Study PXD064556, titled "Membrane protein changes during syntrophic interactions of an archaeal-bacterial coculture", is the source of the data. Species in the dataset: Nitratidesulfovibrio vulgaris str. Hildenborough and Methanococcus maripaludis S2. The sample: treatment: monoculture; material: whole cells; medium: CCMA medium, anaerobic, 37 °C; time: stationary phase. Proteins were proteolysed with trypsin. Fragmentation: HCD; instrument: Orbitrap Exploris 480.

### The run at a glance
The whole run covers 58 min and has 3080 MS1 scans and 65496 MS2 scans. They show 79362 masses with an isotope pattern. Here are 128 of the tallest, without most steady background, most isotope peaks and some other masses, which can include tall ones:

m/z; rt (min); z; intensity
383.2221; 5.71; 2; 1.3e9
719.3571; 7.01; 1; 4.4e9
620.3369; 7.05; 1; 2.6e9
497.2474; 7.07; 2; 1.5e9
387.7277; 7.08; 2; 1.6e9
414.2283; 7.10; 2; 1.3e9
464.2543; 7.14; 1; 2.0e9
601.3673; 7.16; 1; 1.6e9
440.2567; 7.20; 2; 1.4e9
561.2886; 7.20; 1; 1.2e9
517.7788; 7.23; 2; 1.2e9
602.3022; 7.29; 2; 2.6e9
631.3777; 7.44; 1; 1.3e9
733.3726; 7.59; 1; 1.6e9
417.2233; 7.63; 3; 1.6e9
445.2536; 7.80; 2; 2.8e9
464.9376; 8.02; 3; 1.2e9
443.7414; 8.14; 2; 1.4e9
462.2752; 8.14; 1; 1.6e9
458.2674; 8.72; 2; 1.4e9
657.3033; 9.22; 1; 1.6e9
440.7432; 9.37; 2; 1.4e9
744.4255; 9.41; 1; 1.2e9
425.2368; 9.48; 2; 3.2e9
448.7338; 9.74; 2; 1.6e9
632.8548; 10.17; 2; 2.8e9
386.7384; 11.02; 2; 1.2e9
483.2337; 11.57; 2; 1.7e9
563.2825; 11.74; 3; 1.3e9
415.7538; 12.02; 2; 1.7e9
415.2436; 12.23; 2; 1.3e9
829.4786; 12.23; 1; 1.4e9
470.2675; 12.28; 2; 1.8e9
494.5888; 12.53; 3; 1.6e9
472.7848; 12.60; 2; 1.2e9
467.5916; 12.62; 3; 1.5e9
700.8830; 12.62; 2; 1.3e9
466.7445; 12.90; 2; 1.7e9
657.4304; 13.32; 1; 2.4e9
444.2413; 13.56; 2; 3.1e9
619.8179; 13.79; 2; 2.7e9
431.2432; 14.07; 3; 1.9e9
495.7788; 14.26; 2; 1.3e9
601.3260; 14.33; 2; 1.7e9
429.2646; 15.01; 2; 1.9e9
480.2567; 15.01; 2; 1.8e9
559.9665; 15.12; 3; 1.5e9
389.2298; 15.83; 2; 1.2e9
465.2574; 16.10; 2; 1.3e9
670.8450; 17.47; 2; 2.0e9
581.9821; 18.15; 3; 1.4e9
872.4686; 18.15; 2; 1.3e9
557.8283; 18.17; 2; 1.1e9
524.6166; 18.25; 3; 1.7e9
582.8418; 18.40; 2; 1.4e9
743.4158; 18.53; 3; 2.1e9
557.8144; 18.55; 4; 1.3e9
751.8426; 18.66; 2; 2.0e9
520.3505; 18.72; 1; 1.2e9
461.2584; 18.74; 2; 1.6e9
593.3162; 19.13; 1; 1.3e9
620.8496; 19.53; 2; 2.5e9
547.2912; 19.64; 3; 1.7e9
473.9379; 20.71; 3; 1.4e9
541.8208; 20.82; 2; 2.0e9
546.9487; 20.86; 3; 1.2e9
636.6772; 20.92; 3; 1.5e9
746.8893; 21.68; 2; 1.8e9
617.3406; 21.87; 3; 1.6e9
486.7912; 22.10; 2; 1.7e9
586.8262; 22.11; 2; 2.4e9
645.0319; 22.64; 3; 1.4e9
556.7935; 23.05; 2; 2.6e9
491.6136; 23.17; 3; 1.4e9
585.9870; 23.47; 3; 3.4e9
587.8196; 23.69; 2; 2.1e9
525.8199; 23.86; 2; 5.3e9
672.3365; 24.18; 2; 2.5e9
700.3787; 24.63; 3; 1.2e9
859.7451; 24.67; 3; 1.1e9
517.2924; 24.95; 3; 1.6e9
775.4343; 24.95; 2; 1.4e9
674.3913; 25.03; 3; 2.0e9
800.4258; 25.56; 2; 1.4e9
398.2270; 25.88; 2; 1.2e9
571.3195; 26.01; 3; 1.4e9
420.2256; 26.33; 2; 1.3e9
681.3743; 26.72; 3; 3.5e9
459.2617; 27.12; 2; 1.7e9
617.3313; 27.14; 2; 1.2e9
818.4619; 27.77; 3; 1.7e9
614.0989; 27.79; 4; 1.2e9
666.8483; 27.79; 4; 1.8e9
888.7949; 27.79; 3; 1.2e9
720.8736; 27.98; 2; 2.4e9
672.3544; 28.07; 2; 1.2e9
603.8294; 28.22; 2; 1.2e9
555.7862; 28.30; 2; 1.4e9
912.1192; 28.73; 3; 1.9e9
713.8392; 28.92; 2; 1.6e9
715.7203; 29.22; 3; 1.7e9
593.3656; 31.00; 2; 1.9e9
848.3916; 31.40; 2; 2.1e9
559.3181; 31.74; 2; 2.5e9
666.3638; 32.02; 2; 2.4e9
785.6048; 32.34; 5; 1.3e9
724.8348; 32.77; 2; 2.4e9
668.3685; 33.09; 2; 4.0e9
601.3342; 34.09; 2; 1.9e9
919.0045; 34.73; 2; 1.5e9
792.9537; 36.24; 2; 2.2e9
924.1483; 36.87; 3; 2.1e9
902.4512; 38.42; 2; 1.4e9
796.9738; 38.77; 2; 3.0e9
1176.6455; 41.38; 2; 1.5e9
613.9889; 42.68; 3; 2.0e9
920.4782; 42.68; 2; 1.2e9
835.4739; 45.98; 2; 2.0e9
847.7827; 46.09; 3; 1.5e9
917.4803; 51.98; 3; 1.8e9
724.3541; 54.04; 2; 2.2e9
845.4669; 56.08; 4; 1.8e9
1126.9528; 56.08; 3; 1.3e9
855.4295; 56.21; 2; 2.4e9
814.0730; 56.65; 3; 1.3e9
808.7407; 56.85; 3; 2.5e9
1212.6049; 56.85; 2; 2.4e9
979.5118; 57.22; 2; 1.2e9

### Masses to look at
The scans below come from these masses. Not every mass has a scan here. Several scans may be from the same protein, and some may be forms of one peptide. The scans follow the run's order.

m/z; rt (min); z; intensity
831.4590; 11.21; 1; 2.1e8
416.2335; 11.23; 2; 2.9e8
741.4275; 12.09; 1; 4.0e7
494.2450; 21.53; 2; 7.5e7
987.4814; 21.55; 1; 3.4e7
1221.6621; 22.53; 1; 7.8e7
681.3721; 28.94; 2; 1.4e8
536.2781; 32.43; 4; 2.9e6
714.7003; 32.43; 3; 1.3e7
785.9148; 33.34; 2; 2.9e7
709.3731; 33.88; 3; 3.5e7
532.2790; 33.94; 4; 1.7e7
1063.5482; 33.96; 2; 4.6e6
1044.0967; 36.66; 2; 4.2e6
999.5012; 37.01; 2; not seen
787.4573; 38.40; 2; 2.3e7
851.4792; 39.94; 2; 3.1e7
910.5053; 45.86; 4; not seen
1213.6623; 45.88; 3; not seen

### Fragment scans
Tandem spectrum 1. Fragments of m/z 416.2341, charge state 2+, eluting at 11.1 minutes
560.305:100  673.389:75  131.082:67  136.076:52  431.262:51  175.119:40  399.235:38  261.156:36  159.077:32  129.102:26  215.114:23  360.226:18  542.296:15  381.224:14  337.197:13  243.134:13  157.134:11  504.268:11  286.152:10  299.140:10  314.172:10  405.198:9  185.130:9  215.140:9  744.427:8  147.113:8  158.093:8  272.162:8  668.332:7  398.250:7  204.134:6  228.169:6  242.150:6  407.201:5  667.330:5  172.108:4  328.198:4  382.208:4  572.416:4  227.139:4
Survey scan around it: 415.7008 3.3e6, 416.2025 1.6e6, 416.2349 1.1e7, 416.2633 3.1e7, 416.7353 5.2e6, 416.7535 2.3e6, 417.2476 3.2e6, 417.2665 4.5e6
Ions assigned:
m/z 147.11: y1 +K
m/z 204.13: y2 +G
m/z 261.16: y3 +G
m/z 360.23: y4 +V
m/z 431.26: y5 +A
m/z 560.31: y6 +E
m/z 673.39: y7 +I
m/z 337.20: y7++
m/z 744.43: y8 +A
m/z 159.08: b2 +SA
m/z 272.16: b3 +I
m/z 129.10: y1-H2O
m/z 542.30: y6-H2O
m/z 131.08: a2
m/z 157.13: internal AI-CO
m/z 185.13: internal AI
m/z 215.14: internal IE-CO
m/z 243.13: internal IE
m/z 314.17: internal AIE
Best hit: SAIEAVGGK
Probability correct: 99%
Protein: Large ribosomal subunit protein eL18 (rpl18e, Q6LXM7)

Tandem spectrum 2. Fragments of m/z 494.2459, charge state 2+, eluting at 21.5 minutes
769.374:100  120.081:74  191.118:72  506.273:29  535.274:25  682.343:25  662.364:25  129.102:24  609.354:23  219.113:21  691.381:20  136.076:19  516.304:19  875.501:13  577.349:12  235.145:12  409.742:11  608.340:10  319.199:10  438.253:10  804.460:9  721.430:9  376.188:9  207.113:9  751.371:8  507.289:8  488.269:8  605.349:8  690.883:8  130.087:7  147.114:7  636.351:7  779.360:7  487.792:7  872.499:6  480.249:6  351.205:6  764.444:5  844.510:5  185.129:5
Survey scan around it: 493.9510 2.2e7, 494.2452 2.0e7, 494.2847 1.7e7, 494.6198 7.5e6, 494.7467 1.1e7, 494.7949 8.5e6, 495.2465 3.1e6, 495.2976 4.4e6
Ions assigned:
m/z 147.11: y1 +K
m/z 319.20: y3 +TA
m/z 535.27: y5 +SE
m/z 682.34: y6 +F
m/z 769.37: y7 +S
m/z 219.11: b2 +AF
m/z 129.10: y1-H2O
m/z 130.09: y1-NH3
m/z 751.37: y7-H2O
m/z 376.19: y7-H2O++
m/z 191.12: a2
m/z 120.08: imm(F)
Best hit: AFSFSETAK
Probability correct: 99%
Protein: Large ribosomal subunit protein eL18 (rpl18e, Q6LXM7)

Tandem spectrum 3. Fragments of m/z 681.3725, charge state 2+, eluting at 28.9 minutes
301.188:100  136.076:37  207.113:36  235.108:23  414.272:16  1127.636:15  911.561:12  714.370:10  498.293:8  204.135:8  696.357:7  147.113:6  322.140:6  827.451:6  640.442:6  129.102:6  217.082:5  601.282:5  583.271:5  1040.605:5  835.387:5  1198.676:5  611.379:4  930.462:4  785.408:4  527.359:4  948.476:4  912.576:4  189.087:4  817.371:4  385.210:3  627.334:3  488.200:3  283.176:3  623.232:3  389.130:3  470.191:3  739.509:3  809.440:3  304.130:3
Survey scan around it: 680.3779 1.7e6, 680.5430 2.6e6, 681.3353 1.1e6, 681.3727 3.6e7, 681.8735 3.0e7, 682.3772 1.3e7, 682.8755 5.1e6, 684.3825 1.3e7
Ions assigned:
m/z 147.11: y1 +K
m/z 204.14: y2 +G
m/z 301.19: y3 +P
m/z 414.27: y4 +I
m/z 527.36: y5 +L
m/z 640.44: y6 +L
m/z 739.51: y7 +V
m/z 911.56: y9 +GD
m/z 1040.61: y10 +E
m/z 1127.64: y11 +S
m/z 1198.68: y12 +A
m/z 235.11: b2 +YA
m/z 322.14: b3 +S
m/z 623.23: b6 +EGD
m/z 835.39: b8 +VL
m/z 948.48: b9 +L
m/z 129.10: y1-H2O
m/z 283.18: y3-H2O
m/z 304.13: b3-H2O
m/z 817.37: b8-H2O
m/z 930.46: b9-H2O
m/z 207.11: a2
m/z 189.09: internal SE-CO
m/z 217.08: internal SE
m/z 385.21: internal GDVL
m/z 389.13: internal SEGD
m/z 136.08: imm(Y)
Best hit: YASEGDVLLIPGK
Probability correct: 50%
Not ruled out: YASEGDVILIPGK (50%)
Protein: Large ribosomal subunit protein eL18 (rpl18e, Q6LXM7)

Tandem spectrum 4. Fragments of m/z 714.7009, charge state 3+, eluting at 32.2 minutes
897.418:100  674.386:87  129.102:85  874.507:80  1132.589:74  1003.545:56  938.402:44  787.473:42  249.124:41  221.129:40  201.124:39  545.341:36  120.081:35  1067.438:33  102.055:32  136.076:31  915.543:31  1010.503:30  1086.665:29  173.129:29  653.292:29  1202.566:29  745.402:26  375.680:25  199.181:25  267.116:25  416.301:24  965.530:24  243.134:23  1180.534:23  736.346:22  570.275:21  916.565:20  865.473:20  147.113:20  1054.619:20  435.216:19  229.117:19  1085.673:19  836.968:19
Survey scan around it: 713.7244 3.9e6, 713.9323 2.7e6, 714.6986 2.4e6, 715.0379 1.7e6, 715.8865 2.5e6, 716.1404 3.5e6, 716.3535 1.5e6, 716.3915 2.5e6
Ions assigned:
m/z 147.11: y1 +K
m/z 416.30: y3 +IR
m/z 545.34: y4 +E
m/z 674.39: y5 +E
m/z 787.47: y6 +I
m/z 874.51: y7 +S
m/z 1003.55: y8 +E
m/z 1132.59: y9 +E
m/z 745.40: y12++ +PFI
m/z 653.29: b5
m/z 375.68: b6++ +P
m/z 897.42: b7 +F
m/z 1010.50: b8 +I
m/z 570.28: b9++ +E
m/z 129.10: y1-H2O
m/z 267.12: a2
m/z 173.13: internal SI-CO
m/z 201.12: internal SI
m/z 243.13: internal IE
m/z 102.06: imm(E)
m/z 120.08: imm(F)
Best hit: M[Oxidation]FKTEPFIEESIEEIRK
Probability correct: 99%
Protein: GMP synthase [glutamine-hydrolyzing] subunit B (guaAB, Q6LYU3)

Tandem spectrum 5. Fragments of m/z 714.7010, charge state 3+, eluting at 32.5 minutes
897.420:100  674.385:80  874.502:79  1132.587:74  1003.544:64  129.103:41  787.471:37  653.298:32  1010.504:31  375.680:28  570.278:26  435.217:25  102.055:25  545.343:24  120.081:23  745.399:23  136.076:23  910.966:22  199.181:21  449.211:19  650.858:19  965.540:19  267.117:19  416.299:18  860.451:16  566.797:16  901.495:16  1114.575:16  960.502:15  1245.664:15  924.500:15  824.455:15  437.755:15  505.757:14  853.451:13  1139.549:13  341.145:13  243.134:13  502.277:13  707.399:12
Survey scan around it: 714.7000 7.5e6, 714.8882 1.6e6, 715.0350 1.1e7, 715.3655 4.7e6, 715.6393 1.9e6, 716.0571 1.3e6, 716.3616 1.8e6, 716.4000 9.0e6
Same precursor as scan 4 and at about the same time. The peaks in common include scan 4's y3, y4, y5, y6, y7, y8, y9 and y12++.
Ions assigned:
m/z 416.30: y3 +IRK
m/z 545.34: y4 +E
m/z 674.39: y5 +E
m/z 787.47: y6 +I
m/z 874.50: y7 +S
m/z 437.76: y7++
m/z 1003.54: y8 +E
m/z 502.28: y8++
m/z 1132.59: y9 +E
m/z 566.80: y9++
m/z 1245.66: y10 +I
m/z 745.40: y12++ +PF
m/z 860.45: y14++ +TE
m/z 924.50: y15++ +K
m/z 653.30: b5
m/z 375.68: b6++ +P
m/z 897.42: b7 +F
m/z 449.21: b7++
m/z 1010.50: b8 +I
m/z 505.76: b8++
m/z 1139.55: b9 +E
m/z 570.28: b9++
m/z 129.10: y1-H2O
m/z 1114.58: y9-H2O
m/z 267.12: a2
m/z 243.13: internal IE
m/z 102.06: imm(E)
m/z 120.08: imm(F)
Best hit: M[Oxidation]FKTEPFIEESIEEIRK
Probability correct: 99%
Protein: GMP synthase [glutamine-hydrolyzing] subunit B (guaAB, Q6LYU3)

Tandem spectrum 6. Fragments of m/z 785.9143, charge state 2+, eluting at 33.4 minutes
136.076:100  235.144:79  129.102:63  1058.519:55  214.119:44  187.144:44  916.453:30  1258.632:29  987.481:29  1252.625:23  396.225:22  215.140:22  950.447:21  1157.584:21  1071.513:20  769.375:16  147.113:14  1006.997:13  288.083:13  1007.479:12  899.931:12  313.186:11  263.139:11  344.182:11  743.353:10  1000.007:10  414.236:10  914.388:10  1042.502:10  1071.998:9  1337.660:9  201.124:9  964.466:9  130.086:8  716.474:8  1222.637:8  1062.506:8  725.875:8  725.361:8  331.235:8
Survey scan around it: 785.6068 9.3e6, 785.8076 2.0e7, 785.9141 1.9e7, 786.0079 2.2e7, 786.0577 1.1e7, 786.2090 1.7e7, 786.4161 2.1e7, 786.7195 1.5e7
Ions assigned:
m/z 147.11: y1 +K
m/z 769.38: y7
m/z 916.45: y8 +F
m/z 987.48: y9 +A
m/z 1058.52: y10 +A
m/z 1157.58: y11 +V
m/z 1258.63: y12 +T
m/z 214.12: b2 +VN
m/z 313.19: b3 +V
m/z 414.24: b4 +T
m/z 1252.63: b12
m/z 129.10: y1-H2O
m/z 130.09: y1-NH3
m/z 201.12: y2-NH3
m/z 396.23: b4-H2O
Best hit: VNVTVAAFSFSETAK
Probability correct: 99%
Protein: Large ribosomal subunit protein eL18 (rpl18e, Q6LXM7)

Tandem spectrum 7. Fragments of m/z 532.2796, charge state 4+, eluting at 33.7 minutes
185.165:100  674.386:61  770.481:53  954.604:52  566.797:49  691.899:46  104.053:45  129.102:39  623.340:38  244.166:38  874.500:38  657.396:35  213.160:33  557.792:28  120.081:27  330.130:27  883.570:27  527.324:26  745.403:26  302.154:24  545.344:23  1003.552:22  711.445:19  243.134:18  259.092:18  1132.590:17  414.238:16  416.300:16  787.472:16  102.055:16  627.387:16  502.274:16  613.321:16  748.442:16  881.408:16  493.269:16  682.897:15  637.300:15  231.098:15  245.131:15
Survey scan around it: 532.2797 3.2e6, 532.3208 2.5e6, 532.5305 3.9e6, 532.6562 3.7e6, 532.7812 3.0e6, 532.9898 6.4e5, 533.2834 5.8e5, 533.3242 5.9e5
Relative to scan 4, the neutral mass is about 15.99 Da lighter. The peaks in common include scan 4's y3, y4, y5, y6, y7, y8, y9 and y12++. Shifted by that mass: that scan's b5 to 637.30.
Ions assigned:
m/z 416.30: y3 +IRK
m/z 545.34: y4 +E
m/z 674.39: y5 +E
m/z 787.47: y6 +I
m/z 874.50: y7 +S
m/z 1003.55: y8 +E
m/z 502.27: y8++
m/z 1132.59: y9 +E
m/z 566.80: y9++
m/z 623.34: y10++ +I
m/z 745.40: y12++ +PF
m/z 637.30: b5
m/z 129.10: y1-H2O
m/z 527.32: y4-H2O
m/z 493.27: y8-H2O++
m/z 557.79: y9-H2O++
m/z 231.10: internal TE
m/z 243.13: internal IE
m/z 245.13: internal PF
m/z 259.09: internal EE
m/z 102.06: imm(E)
m/z 104.05: imm(M)
m/z 120.08: imm(F)
Best hit: MFKTEPFIEESIEEIRK
Probability correct: 99%
Protein: GMP synthase [glutamine-hydrolyzing] subunit B (guaAB, Q6LYU3)
Probably mixed in: VIEEAVAIIDGKIPK [z=3] - b2 213.16, y2 244.17, y6 657.40, y7 770.48, y8 883.57, y9 954.60

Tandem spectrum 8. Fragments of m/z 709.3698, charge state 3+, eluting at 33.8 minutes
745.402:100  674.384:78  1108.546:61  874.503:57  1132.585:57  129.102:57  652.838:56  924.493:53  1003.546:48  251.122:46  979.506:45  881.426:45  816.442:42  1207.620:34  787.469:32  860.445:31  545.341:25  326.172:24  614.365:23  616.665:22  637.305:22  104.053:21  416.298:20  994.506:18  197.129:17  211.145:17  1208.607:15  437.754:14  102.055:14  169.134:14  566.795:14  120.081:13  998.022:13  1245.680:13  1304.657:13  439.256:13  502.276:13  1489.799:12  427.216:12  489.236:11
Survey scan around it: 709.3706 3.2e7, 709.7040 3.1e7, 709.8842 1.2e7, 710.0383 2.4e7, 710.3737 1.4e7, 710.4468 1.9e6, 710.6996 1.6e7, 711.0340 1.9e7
The same neutral mass as scan 7, at another charge and at about the same time. The peaks in common include that scan's y5, y6, y7, y8, y8++, y9, y9++ and y12++.
Ions assigned:
m/z 416.30: y3 +IRK
m/z 545.34: y4 +E
m/z 674.38: y5 +E
m/z 787.47: y6 +I
m/z 874.50: y7 +S
m/z 437.75: y7++
m/z 1003.55: y8 +E
m/z 502.28: y8++
m/z 1132.59: y9 +E
m/z 566.80: y9++
m/z 1245.68: y10 +I
m/z 1489.80: y12 +PF
m/z 745.40: y12++
m/z 860.45: y14++ +TE
m/z 924.49: y15++ +K
m/z 616.67: y15+++
m/z 998.02: y16++ +F
m/z 637.31: b5
m/z 881.43: b7 +PF
m/z 994.51: b8 +I
m/z 129.10: y1-H2O
m/z 251.12: a2
m/z 102.06: imm(E)
m/z 104.05: imm(M)
m/z 120.08: imm(F)
Best hit: MFKTEPFIEESIEEIRK
Probability correct: 99%
Protein: GMP synthase [glutamine-hydrolyzing] subunit B (guaAB, Q6LYU3)
Probably mixed in: IPVEYAMSALAPR [z=2] - b2 211.15, b4 439.26, y6 614.37, y8 816.44, y9 979.51, y10 1108.55, y11 1207.62

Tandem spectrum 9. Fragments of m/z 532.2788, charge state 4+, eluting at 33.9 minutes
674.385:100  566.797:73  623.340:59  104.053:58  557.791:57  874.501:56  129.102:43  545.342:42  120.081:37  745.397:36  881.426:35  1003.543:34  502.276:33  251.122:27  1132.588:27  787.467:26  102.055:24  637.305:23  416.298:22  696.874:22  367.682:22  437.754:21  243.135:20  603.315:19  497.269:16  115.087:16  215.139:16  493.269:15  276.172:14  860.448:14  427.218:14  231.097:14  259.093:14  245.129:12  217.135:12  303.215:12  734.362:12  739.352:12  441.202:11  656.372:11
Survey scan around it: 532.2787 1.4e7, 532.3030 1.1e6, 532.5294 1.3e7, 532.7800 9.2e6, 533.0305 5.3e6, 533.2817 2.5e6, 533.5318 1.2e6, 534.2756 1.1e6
The same neutral mass as scan 8, in a different charge state and at about the same time. The peaks in common include that scan's y7, y7++, y8, y8++, y9, y9++, y12++ and y14++.
Ions assigned:
m/z 303.22: y2 +RK
m/z 416.30: y3 +I
m/z 545.34: y4 +E
m/z 674.39: y5 +E
m/z 787.47: y6 +I
m/z 874.50: y7 +S
m/z 437.75: y7++
m/z 1003.54: y8 +E
m/z 502.28: y8++
m/z 1132.59: y9 +E
m/z 566.80: y9++
m/z 623.34: y10++ +I
m/z 696.87: y11++ +F
m/z 745.40: y12++ +P
m/z 497.27: y12+++
m/z 860.45: y14++ +TE
m/z 637.31: b5
m/z 734.36: b6 +P
m/z 367.68: b6++
m/z 881.43: b7 +F
m/z 129.10: y1-H2O
m/z 656.37: y5-H2O
m/z 493.27: y8-H2O++
m/z 557.79: y9-H2O++
m/z 251.12: a2
m/z 215.14: internal IE-CO
m/z 217.14: internal PF-CO
m/z 231.10: internal TE
m/z 243.14: internal IE
m/z 245.13: internal PF
m/z 259.09: internal EE
m/z 276.17: internal FK
m/z 102.06: imm(E)
m/z 104.05: imm(M)
m/z 120.08: imm(F)
Best hit: MFKTEPFIEESIEEIRK
Probability correct: 99%
Protein: GMP synthase [glutamine-hydrolyzing] subunit B (guaAB, Q6LYU3)

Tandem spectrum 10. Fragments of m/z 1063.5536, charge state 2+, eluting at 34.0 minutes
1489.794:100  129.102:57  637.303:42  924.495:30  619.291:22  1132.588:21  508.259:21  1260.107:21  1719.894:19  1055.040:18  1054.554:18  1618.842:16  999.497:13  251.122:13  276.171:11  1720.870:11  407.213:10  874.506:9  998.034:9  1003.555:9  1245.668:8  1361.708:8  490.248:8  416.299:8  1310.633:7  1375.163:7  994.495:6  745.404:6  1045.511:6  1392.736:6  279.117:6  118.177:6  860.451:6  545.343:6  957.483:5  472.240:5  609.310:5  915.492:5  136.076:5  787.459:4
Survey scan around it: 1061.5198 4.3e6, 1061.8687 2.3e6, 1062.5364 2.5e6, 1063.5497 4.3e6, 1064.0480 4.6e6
Same neutral mass as scan 7, in a different charge state and at about the same time. The peaks in common include that scan's b5, y3, y4, y6, y7, y8, y9 and y12++.
Ions assigned:
m/z 416.30: y3 +IRK
m/z 545.34: y4 +E
m/z 787.46: y6 +IE
m/z 874.51: y7 +S
m/z 1003.56: y8 +E
m/z 1132.59: y9 +E
m/z 1245.67: y10 +I
m/z 1392.74: y11 +F
m/z 1489.79: y12 +P
m/z 745.40: y12++
m/z 1618.84: y13 +E
m/z 1719.89: y14 +T
m/z 860.45: y14++
m/z 924.50: y15++ +K
m/z 998.03: y16++ +F
m/z 279.12: b2 +MF
m/z 407.21: b3 +K
m/z 508.26: b4 +T
m/z 637.30: b5 +E
m/z 994.50: b8 +PFI
m/z 129.10: y1-H2O
m/z 915.49: y15-H2O++
m/z 490.25: b4-H2O
m/z 619.29: b5-H2O
m/z 251.12: a2
m/z 609.31: a5
m/z 1054.55: precursor-H2O++
m/z 1055.04: precursor-NH3++
m/z 276.17: internal FK
Best hit: MFKTEPFIEESIEEIRK
Probability correct: 99%
Protein: GMP synthase [glutamine-hydrolyzing] subunit B (guaAB, Q6LYU3)

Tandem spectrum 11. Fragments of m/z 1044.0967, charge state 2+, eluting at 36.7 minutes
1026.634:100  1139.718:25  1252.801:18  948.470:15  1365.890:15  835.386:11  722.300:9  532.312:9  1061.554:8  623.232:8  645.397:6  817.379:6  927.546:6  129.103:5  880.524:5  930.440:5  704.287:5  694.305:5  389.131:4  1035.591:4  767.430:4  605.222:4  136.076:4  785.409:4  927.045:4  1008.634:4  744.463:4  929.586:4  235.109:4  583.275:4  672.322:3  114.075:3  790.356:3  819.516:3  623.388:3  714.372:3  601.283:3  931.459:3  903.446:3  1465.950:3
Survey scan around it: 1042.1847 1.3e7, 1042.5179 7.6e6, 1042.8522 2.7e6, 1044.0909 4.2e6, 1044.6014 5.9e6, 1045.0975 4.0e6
Ions assigned:
m/z 532.31: y6
m/z 645.40: y7 +L
m/z 744.46: y8 +V
m/z 929.59: y10 +GK
m/z 1026.63: y11 +P
m/z 1139.72: y12 +I
m/z 1252.80: y13 +L
m/z 1365.89: y14 +L
m/z 927.05: y19++
m/z 235.11: b2 +YA
m/z 623.23: b6
m/z 722.30: b7 +V
m/z 835.39: b8 +L
m/z 948.47: b9 +L
m/z 1061.55: b10 +I
m/z 129.10: y1-H2O
m/z 605.22: b6-H2O
m/z 704.29: b7-H2O
m/z 817.38: b8-H2O
m/z 694.31: a7
m/z 1035.59: precursor-NH3++
m/z 389.13: internal SEGD
m/z 136.08: imm(Y)
m/z 927.55: y19++ M+1
Best hit: YASEGDVLLIPGKVLGAGSLK
Probability correct: 50%
Not ruled out: YASEGDVILIPGKVLGAGSLK (50%)
Protein: Large ribosomal subunit protein eL18 (rpl18e, Q6LXM7)

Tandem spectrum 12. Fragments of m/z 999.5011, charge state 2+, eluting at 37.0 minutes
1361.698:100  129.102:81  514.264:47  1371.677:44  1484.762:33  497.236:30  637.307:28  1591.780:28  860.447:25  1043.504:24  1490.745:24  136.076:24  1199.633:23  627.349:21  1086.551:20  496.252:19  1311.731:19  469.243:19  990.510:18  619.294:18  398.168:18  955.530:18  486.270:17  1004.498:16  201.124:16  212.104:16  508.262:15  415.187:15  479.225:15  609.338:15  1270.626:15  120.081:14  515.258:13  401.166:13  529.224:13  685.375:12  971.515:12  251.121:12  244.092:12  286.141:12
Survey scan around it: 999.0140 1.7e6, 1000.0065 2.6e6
Compared with scan 8, the neutral mass is about 128.10 Da lighter. Shared peaks include scan 8's b5. Shifted by that mass, divided by the ion's charge: scan 8's y9 to 1004.50 (y8 here), y12 to 1361.70 (y11 here), y15++ to 860.45 (y14++ here).
Ions assigned:
m/z 1004.50: y8
m/z 1361.70: y11 +PFI
m/z 1490.75: y12 +E
m/z 1591.78: y13 +T
m/z 860.45: y14++ +K
m/z 508.26: b4
m/z 637.31: b5 +E
m/z 619.29: b5-H2O
m/z 251.12: a2
m/z 990.51: precursor-H2O++
m/z 120.08: imm(F)
Best hit: MFKTEPFIEESIEEIR
Probability correct: 90%
Protein: GMP synthase [glutamine-hydrolyzing] subunit B (guaAB, Q6LYU3)

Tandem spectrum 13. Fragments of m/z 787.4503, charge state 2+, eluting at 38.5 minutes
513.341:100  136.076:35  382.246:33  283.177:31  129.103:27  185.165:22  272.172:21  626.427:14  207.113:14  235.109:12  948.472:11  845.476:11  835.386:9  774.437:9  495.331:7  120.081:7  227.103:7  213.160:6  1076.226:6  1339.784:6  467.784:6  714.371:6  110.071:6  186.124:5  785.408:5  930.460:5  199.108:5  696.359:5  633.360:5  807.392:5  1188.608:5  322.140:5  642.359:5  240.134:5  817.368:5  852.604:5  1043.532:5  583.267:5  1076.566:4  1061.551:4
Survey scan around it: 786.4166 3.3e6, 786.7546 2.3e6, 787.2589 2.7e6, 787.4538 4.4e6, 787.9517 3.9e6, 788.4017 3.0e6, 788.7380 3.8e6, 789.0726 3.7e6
Ions assigned:
m/z 513.34: y5
m/z 626.43: y6 +I
m/z 852.60: y8 +LL
m/z 1339.78: y13
m/z 235.11: b2 +YA
m/z 322.14: b3 +S
m/z 835.39: b8
m/z 948.47: b9 +L
m/z 1061.55: b10 +I
m/z 213.16: y2-H2O
m/z 817.37: b8-H2O
m/z 930.46: b9-H2O
m/z 1043.53: b10-H2O
m/z 207.11: a2
m/z 807.39: a8
m/z 186.12: internal GK
m/z 283.18: internal PGK
m/z 382.25: internal PGKV
m/z 136.08: imm(Y)
Best hit: YASEGDVLLIPGKVL
Probability correct: 55%
Not ruled out: YASEGDVILIPGKVL (35%)
Protein: Large ribosomal subunit protein eL18 (rpl18e, Q6LXM7)

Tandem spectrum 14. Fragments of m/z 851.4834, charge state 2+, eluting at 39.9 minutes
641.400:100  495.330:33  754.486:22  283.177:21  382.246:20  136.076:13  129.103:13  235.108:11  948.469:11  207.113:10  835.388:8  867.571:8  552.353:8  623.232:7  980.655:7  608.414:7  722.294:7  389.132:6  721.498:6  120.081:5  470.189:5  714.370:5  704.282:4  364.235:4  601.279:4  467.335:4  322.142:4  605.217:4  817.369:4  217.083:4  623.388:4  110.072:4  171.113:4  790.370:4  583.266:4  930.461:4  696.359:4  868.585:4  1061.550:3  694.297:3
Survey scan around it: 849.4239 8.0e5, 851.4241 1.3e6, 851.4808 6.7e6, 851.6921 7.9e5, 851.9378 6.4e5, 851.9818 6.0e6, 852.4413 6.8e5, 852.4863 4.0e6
Ions assigned:
m/z 641.40: y7
m/z 754.49: y8 +I
m/z 867.57: y9 +L
m/z 980.66: y10 +L
m/z 235.11: b2 +YA
m/z 322.14: b3 +S
m/z 623.23: b6 +EGD
m/z 722.29: b7 +V
m/z 835.39: b8 +L
m/z 948.47: b9 +L
m/z 1061.55: b10 +I
m/z 605.22: b6-H2O
m/z 704.28: b7-H2O
m/z 817.37: b8-H2O
m/z 930.46: b9-H2O
m/z 207.11: a2
m/z 171.11: internal LG
m/z 217.08: internal SE
m/z 283.18: internal PGK
m/z 382.25: internal PGKV
m/z 389.13: internal SEGD
m/z 495.33: internal PGKVL
m/z 552.35: internal PGKVLG
m/z 136.08: imm(Y)
Best hit: YASEGDVLLIPGKVLGA
Probability correct: 55%
Not ruled out: YASEGDVILIPGKVLGA (35%)
Protein: Large ribosomal subunit protein eL18 (rpl18e, Q6LXM7)

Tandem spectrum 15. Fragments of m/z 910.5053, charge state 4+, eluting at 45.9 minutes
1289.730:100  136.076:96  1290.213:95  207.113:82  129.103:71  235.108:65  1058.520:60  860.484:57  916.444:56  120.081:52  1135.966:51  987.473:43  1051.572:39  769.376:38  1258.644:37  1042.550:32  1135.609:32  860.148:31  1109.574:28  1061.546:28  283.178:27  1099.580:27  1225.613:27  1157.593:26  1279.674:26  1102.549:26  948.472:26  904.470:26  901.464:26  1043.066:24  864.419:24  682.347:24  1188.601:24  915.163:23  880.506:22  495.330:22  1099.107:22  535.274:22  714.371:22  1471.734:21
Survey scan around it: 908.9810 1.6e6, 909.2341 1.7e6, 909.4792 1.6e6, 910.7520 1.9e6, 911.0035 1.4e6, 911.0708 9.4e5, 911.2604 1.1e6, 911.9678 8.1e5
Compared with scan 6, this peptide measures about 2068.18 Da heavier. Recurring here: scan 6's y7, y8, y9, y10, y11 and y12.
Ions assigned:
m/z 535.27: y5
m/z 682.35: y6 +F
m/z 769.38: y7 +S
m/z 916.44: y8 +F
m/z 987.47: y9 +A
m/z 1058.52: y10 +A
m/z 1157.59: y11 +V
m/z 1258.64: y12 +T
m/z 1471.73: y14 +NV
m/z 1042.55: y21++
m/z 1099.11: y22++ +L
m/z 1289.73: y26++
m/z 860.15: y26+++
m/z 1135.61: y34+++
m/z 235.11: b2 +YA
m/z 948.47: b9
m/z 1061.55: b10 +I
m/z 129.10: y1-H2O
m/z 207.11: a2
m/z 283.18: internal PGK
m/z 495.33: internal PGKVL
m/z 120.08: imm(F)
m/z 136.08: imm(Y)
m/z 860.48: y26+++ M+1
Best hit: YASEGDVLLIPGKVLGAGSLKVNVTVAAFSFSETAK
Probability correct: 90%
Protein: Large ribosomal subunit protein eL18 (rpl18e, Q6LXM7)

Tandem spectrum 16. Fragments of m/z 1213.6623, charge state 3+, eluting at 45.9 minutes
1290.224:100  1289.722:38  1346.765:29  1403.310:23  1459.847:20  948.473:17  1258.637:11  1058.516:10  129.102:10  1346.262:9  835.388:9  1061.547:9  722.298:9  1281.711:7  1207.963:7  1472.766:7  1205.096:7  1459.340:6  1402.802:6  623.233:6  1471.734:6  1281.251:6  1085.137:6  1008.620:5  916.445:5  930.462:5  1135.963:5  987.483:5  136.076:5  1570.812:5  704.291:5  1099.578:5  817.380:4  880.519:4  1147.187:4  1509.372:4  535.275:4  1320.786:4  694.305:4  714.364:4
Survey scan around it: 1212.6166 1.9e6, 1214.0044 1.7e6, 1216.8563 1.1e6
The same neutral mass as scan 15, in a different charge state and at about the same time. Shared peaks include that scan's b10, y5, y8, y9, y10, y12, y14 and y26++.
Ions assigned:
m/z 535.28: y5
m/z 916.45: y8 +FSF
m/z 987.48: y9 +A
m/z 1058.52: y10 +A
m/z 1258.64: y12 +TV
m/z 1471.73: y14 +NV
m/z 1570.81: y15 +V
m/z 1289.72: y26++
m/z 1346.26: y27++ +I
m/z 1402.80: y28++ +L
m/z 1459.34: y29++ +L
m/z 623.23: b6
m/z 722.30: b7 +V
m/z 835.39: b8 +L
m/z 948.47: b9 +L
m/z 1061.55: b10 +I
m/z 129.10: y1-H2O
m/z 704.29: b7-H2O
m/z 817.38: b8-H2O
m/z 930.46: b9-H2O
m/z 694.31: a7
m/z 136.08: imm(Y)
m/z 1290.22: y26++ M+1
m/z 1346.77: y27++ M+1
m/z 1459.85: y29++ M+1
Best hit: YASEGDVLLIPGKVLGAGSLKVNVTVAAFSFSETAK
Probability correct: 90%
Protein: Large ribosomal subunit protein eL18 (rpl18e, Q6LXM7)

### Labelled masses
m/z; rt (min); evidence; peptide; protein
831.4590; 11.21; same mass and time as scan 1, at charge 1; SAIEAVGGK; rpl18e
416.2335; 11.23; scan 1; SAIEAVGGK; rpl18e
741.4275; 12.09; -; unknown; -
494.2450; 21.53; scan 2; AFSFSETAK; rpl18e
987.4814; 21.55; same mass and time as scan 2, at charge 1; AFSFSETAK; rpl18e
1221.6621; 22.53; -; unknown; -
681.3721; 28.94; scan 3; YASEGDVLLIPGK (I or L uncertain); rpl18e
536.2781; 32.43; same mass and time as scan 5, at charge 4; M[Oxidation]FKTEPFIEESIEEIRK; guaAB
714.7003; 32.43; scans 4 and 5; M[Oxidation]FKTEPFIEESIEEIRK; guaAB
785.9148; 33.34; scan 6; VNVTVAAFSFSETAK; rpl18e
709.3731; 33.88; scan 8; MFKTEPFIEESIEEIRK; guaAB
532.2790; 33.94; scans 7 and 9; MFKTEPFIEESIEEIRK; guaAB
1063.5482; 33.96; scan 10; MFKTEPFIEESIEEIRK; guaAB
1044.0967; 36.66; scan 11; YASEGDVLLIPGKVLGAGSLK (I or L uncertain); rpl18e
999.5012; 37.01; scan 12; MFKTEPFIEESIEEIR; guaAB
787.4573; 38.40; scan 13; YASEGDVLLIPGKVL (I or L uncertain); rpl18e
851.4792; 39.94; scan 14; YASEGDVLLIPGKVLGA (I or L uncertain); rpl18e
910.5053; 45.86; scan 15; YASEGDVLLIPGKVLGAGSLKVNVTVAAFSFSETAK; rpl18e
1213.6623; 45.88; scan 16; YASEGDVLLIPGKVLGAGSLKVNVTVAAFSFSETAK; rpl18e

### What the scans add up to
- Scans 1, 2, 3, 6, 11, 13, 14, 15 and 16: 8 peptides of Large ribosomal subunit protein eL18 (rpl18e, Q6LXM7). These scans cover residues 55-99 of its 120 residues.
- Scans 4, 5, 7, 8, 9, 10 and 12: 2 peptides of GMP synthase [glutamine-hydrolyzing] subunit B (guaAB, Q6LYU3). These scans cover residues 1-17 of its 310 residues.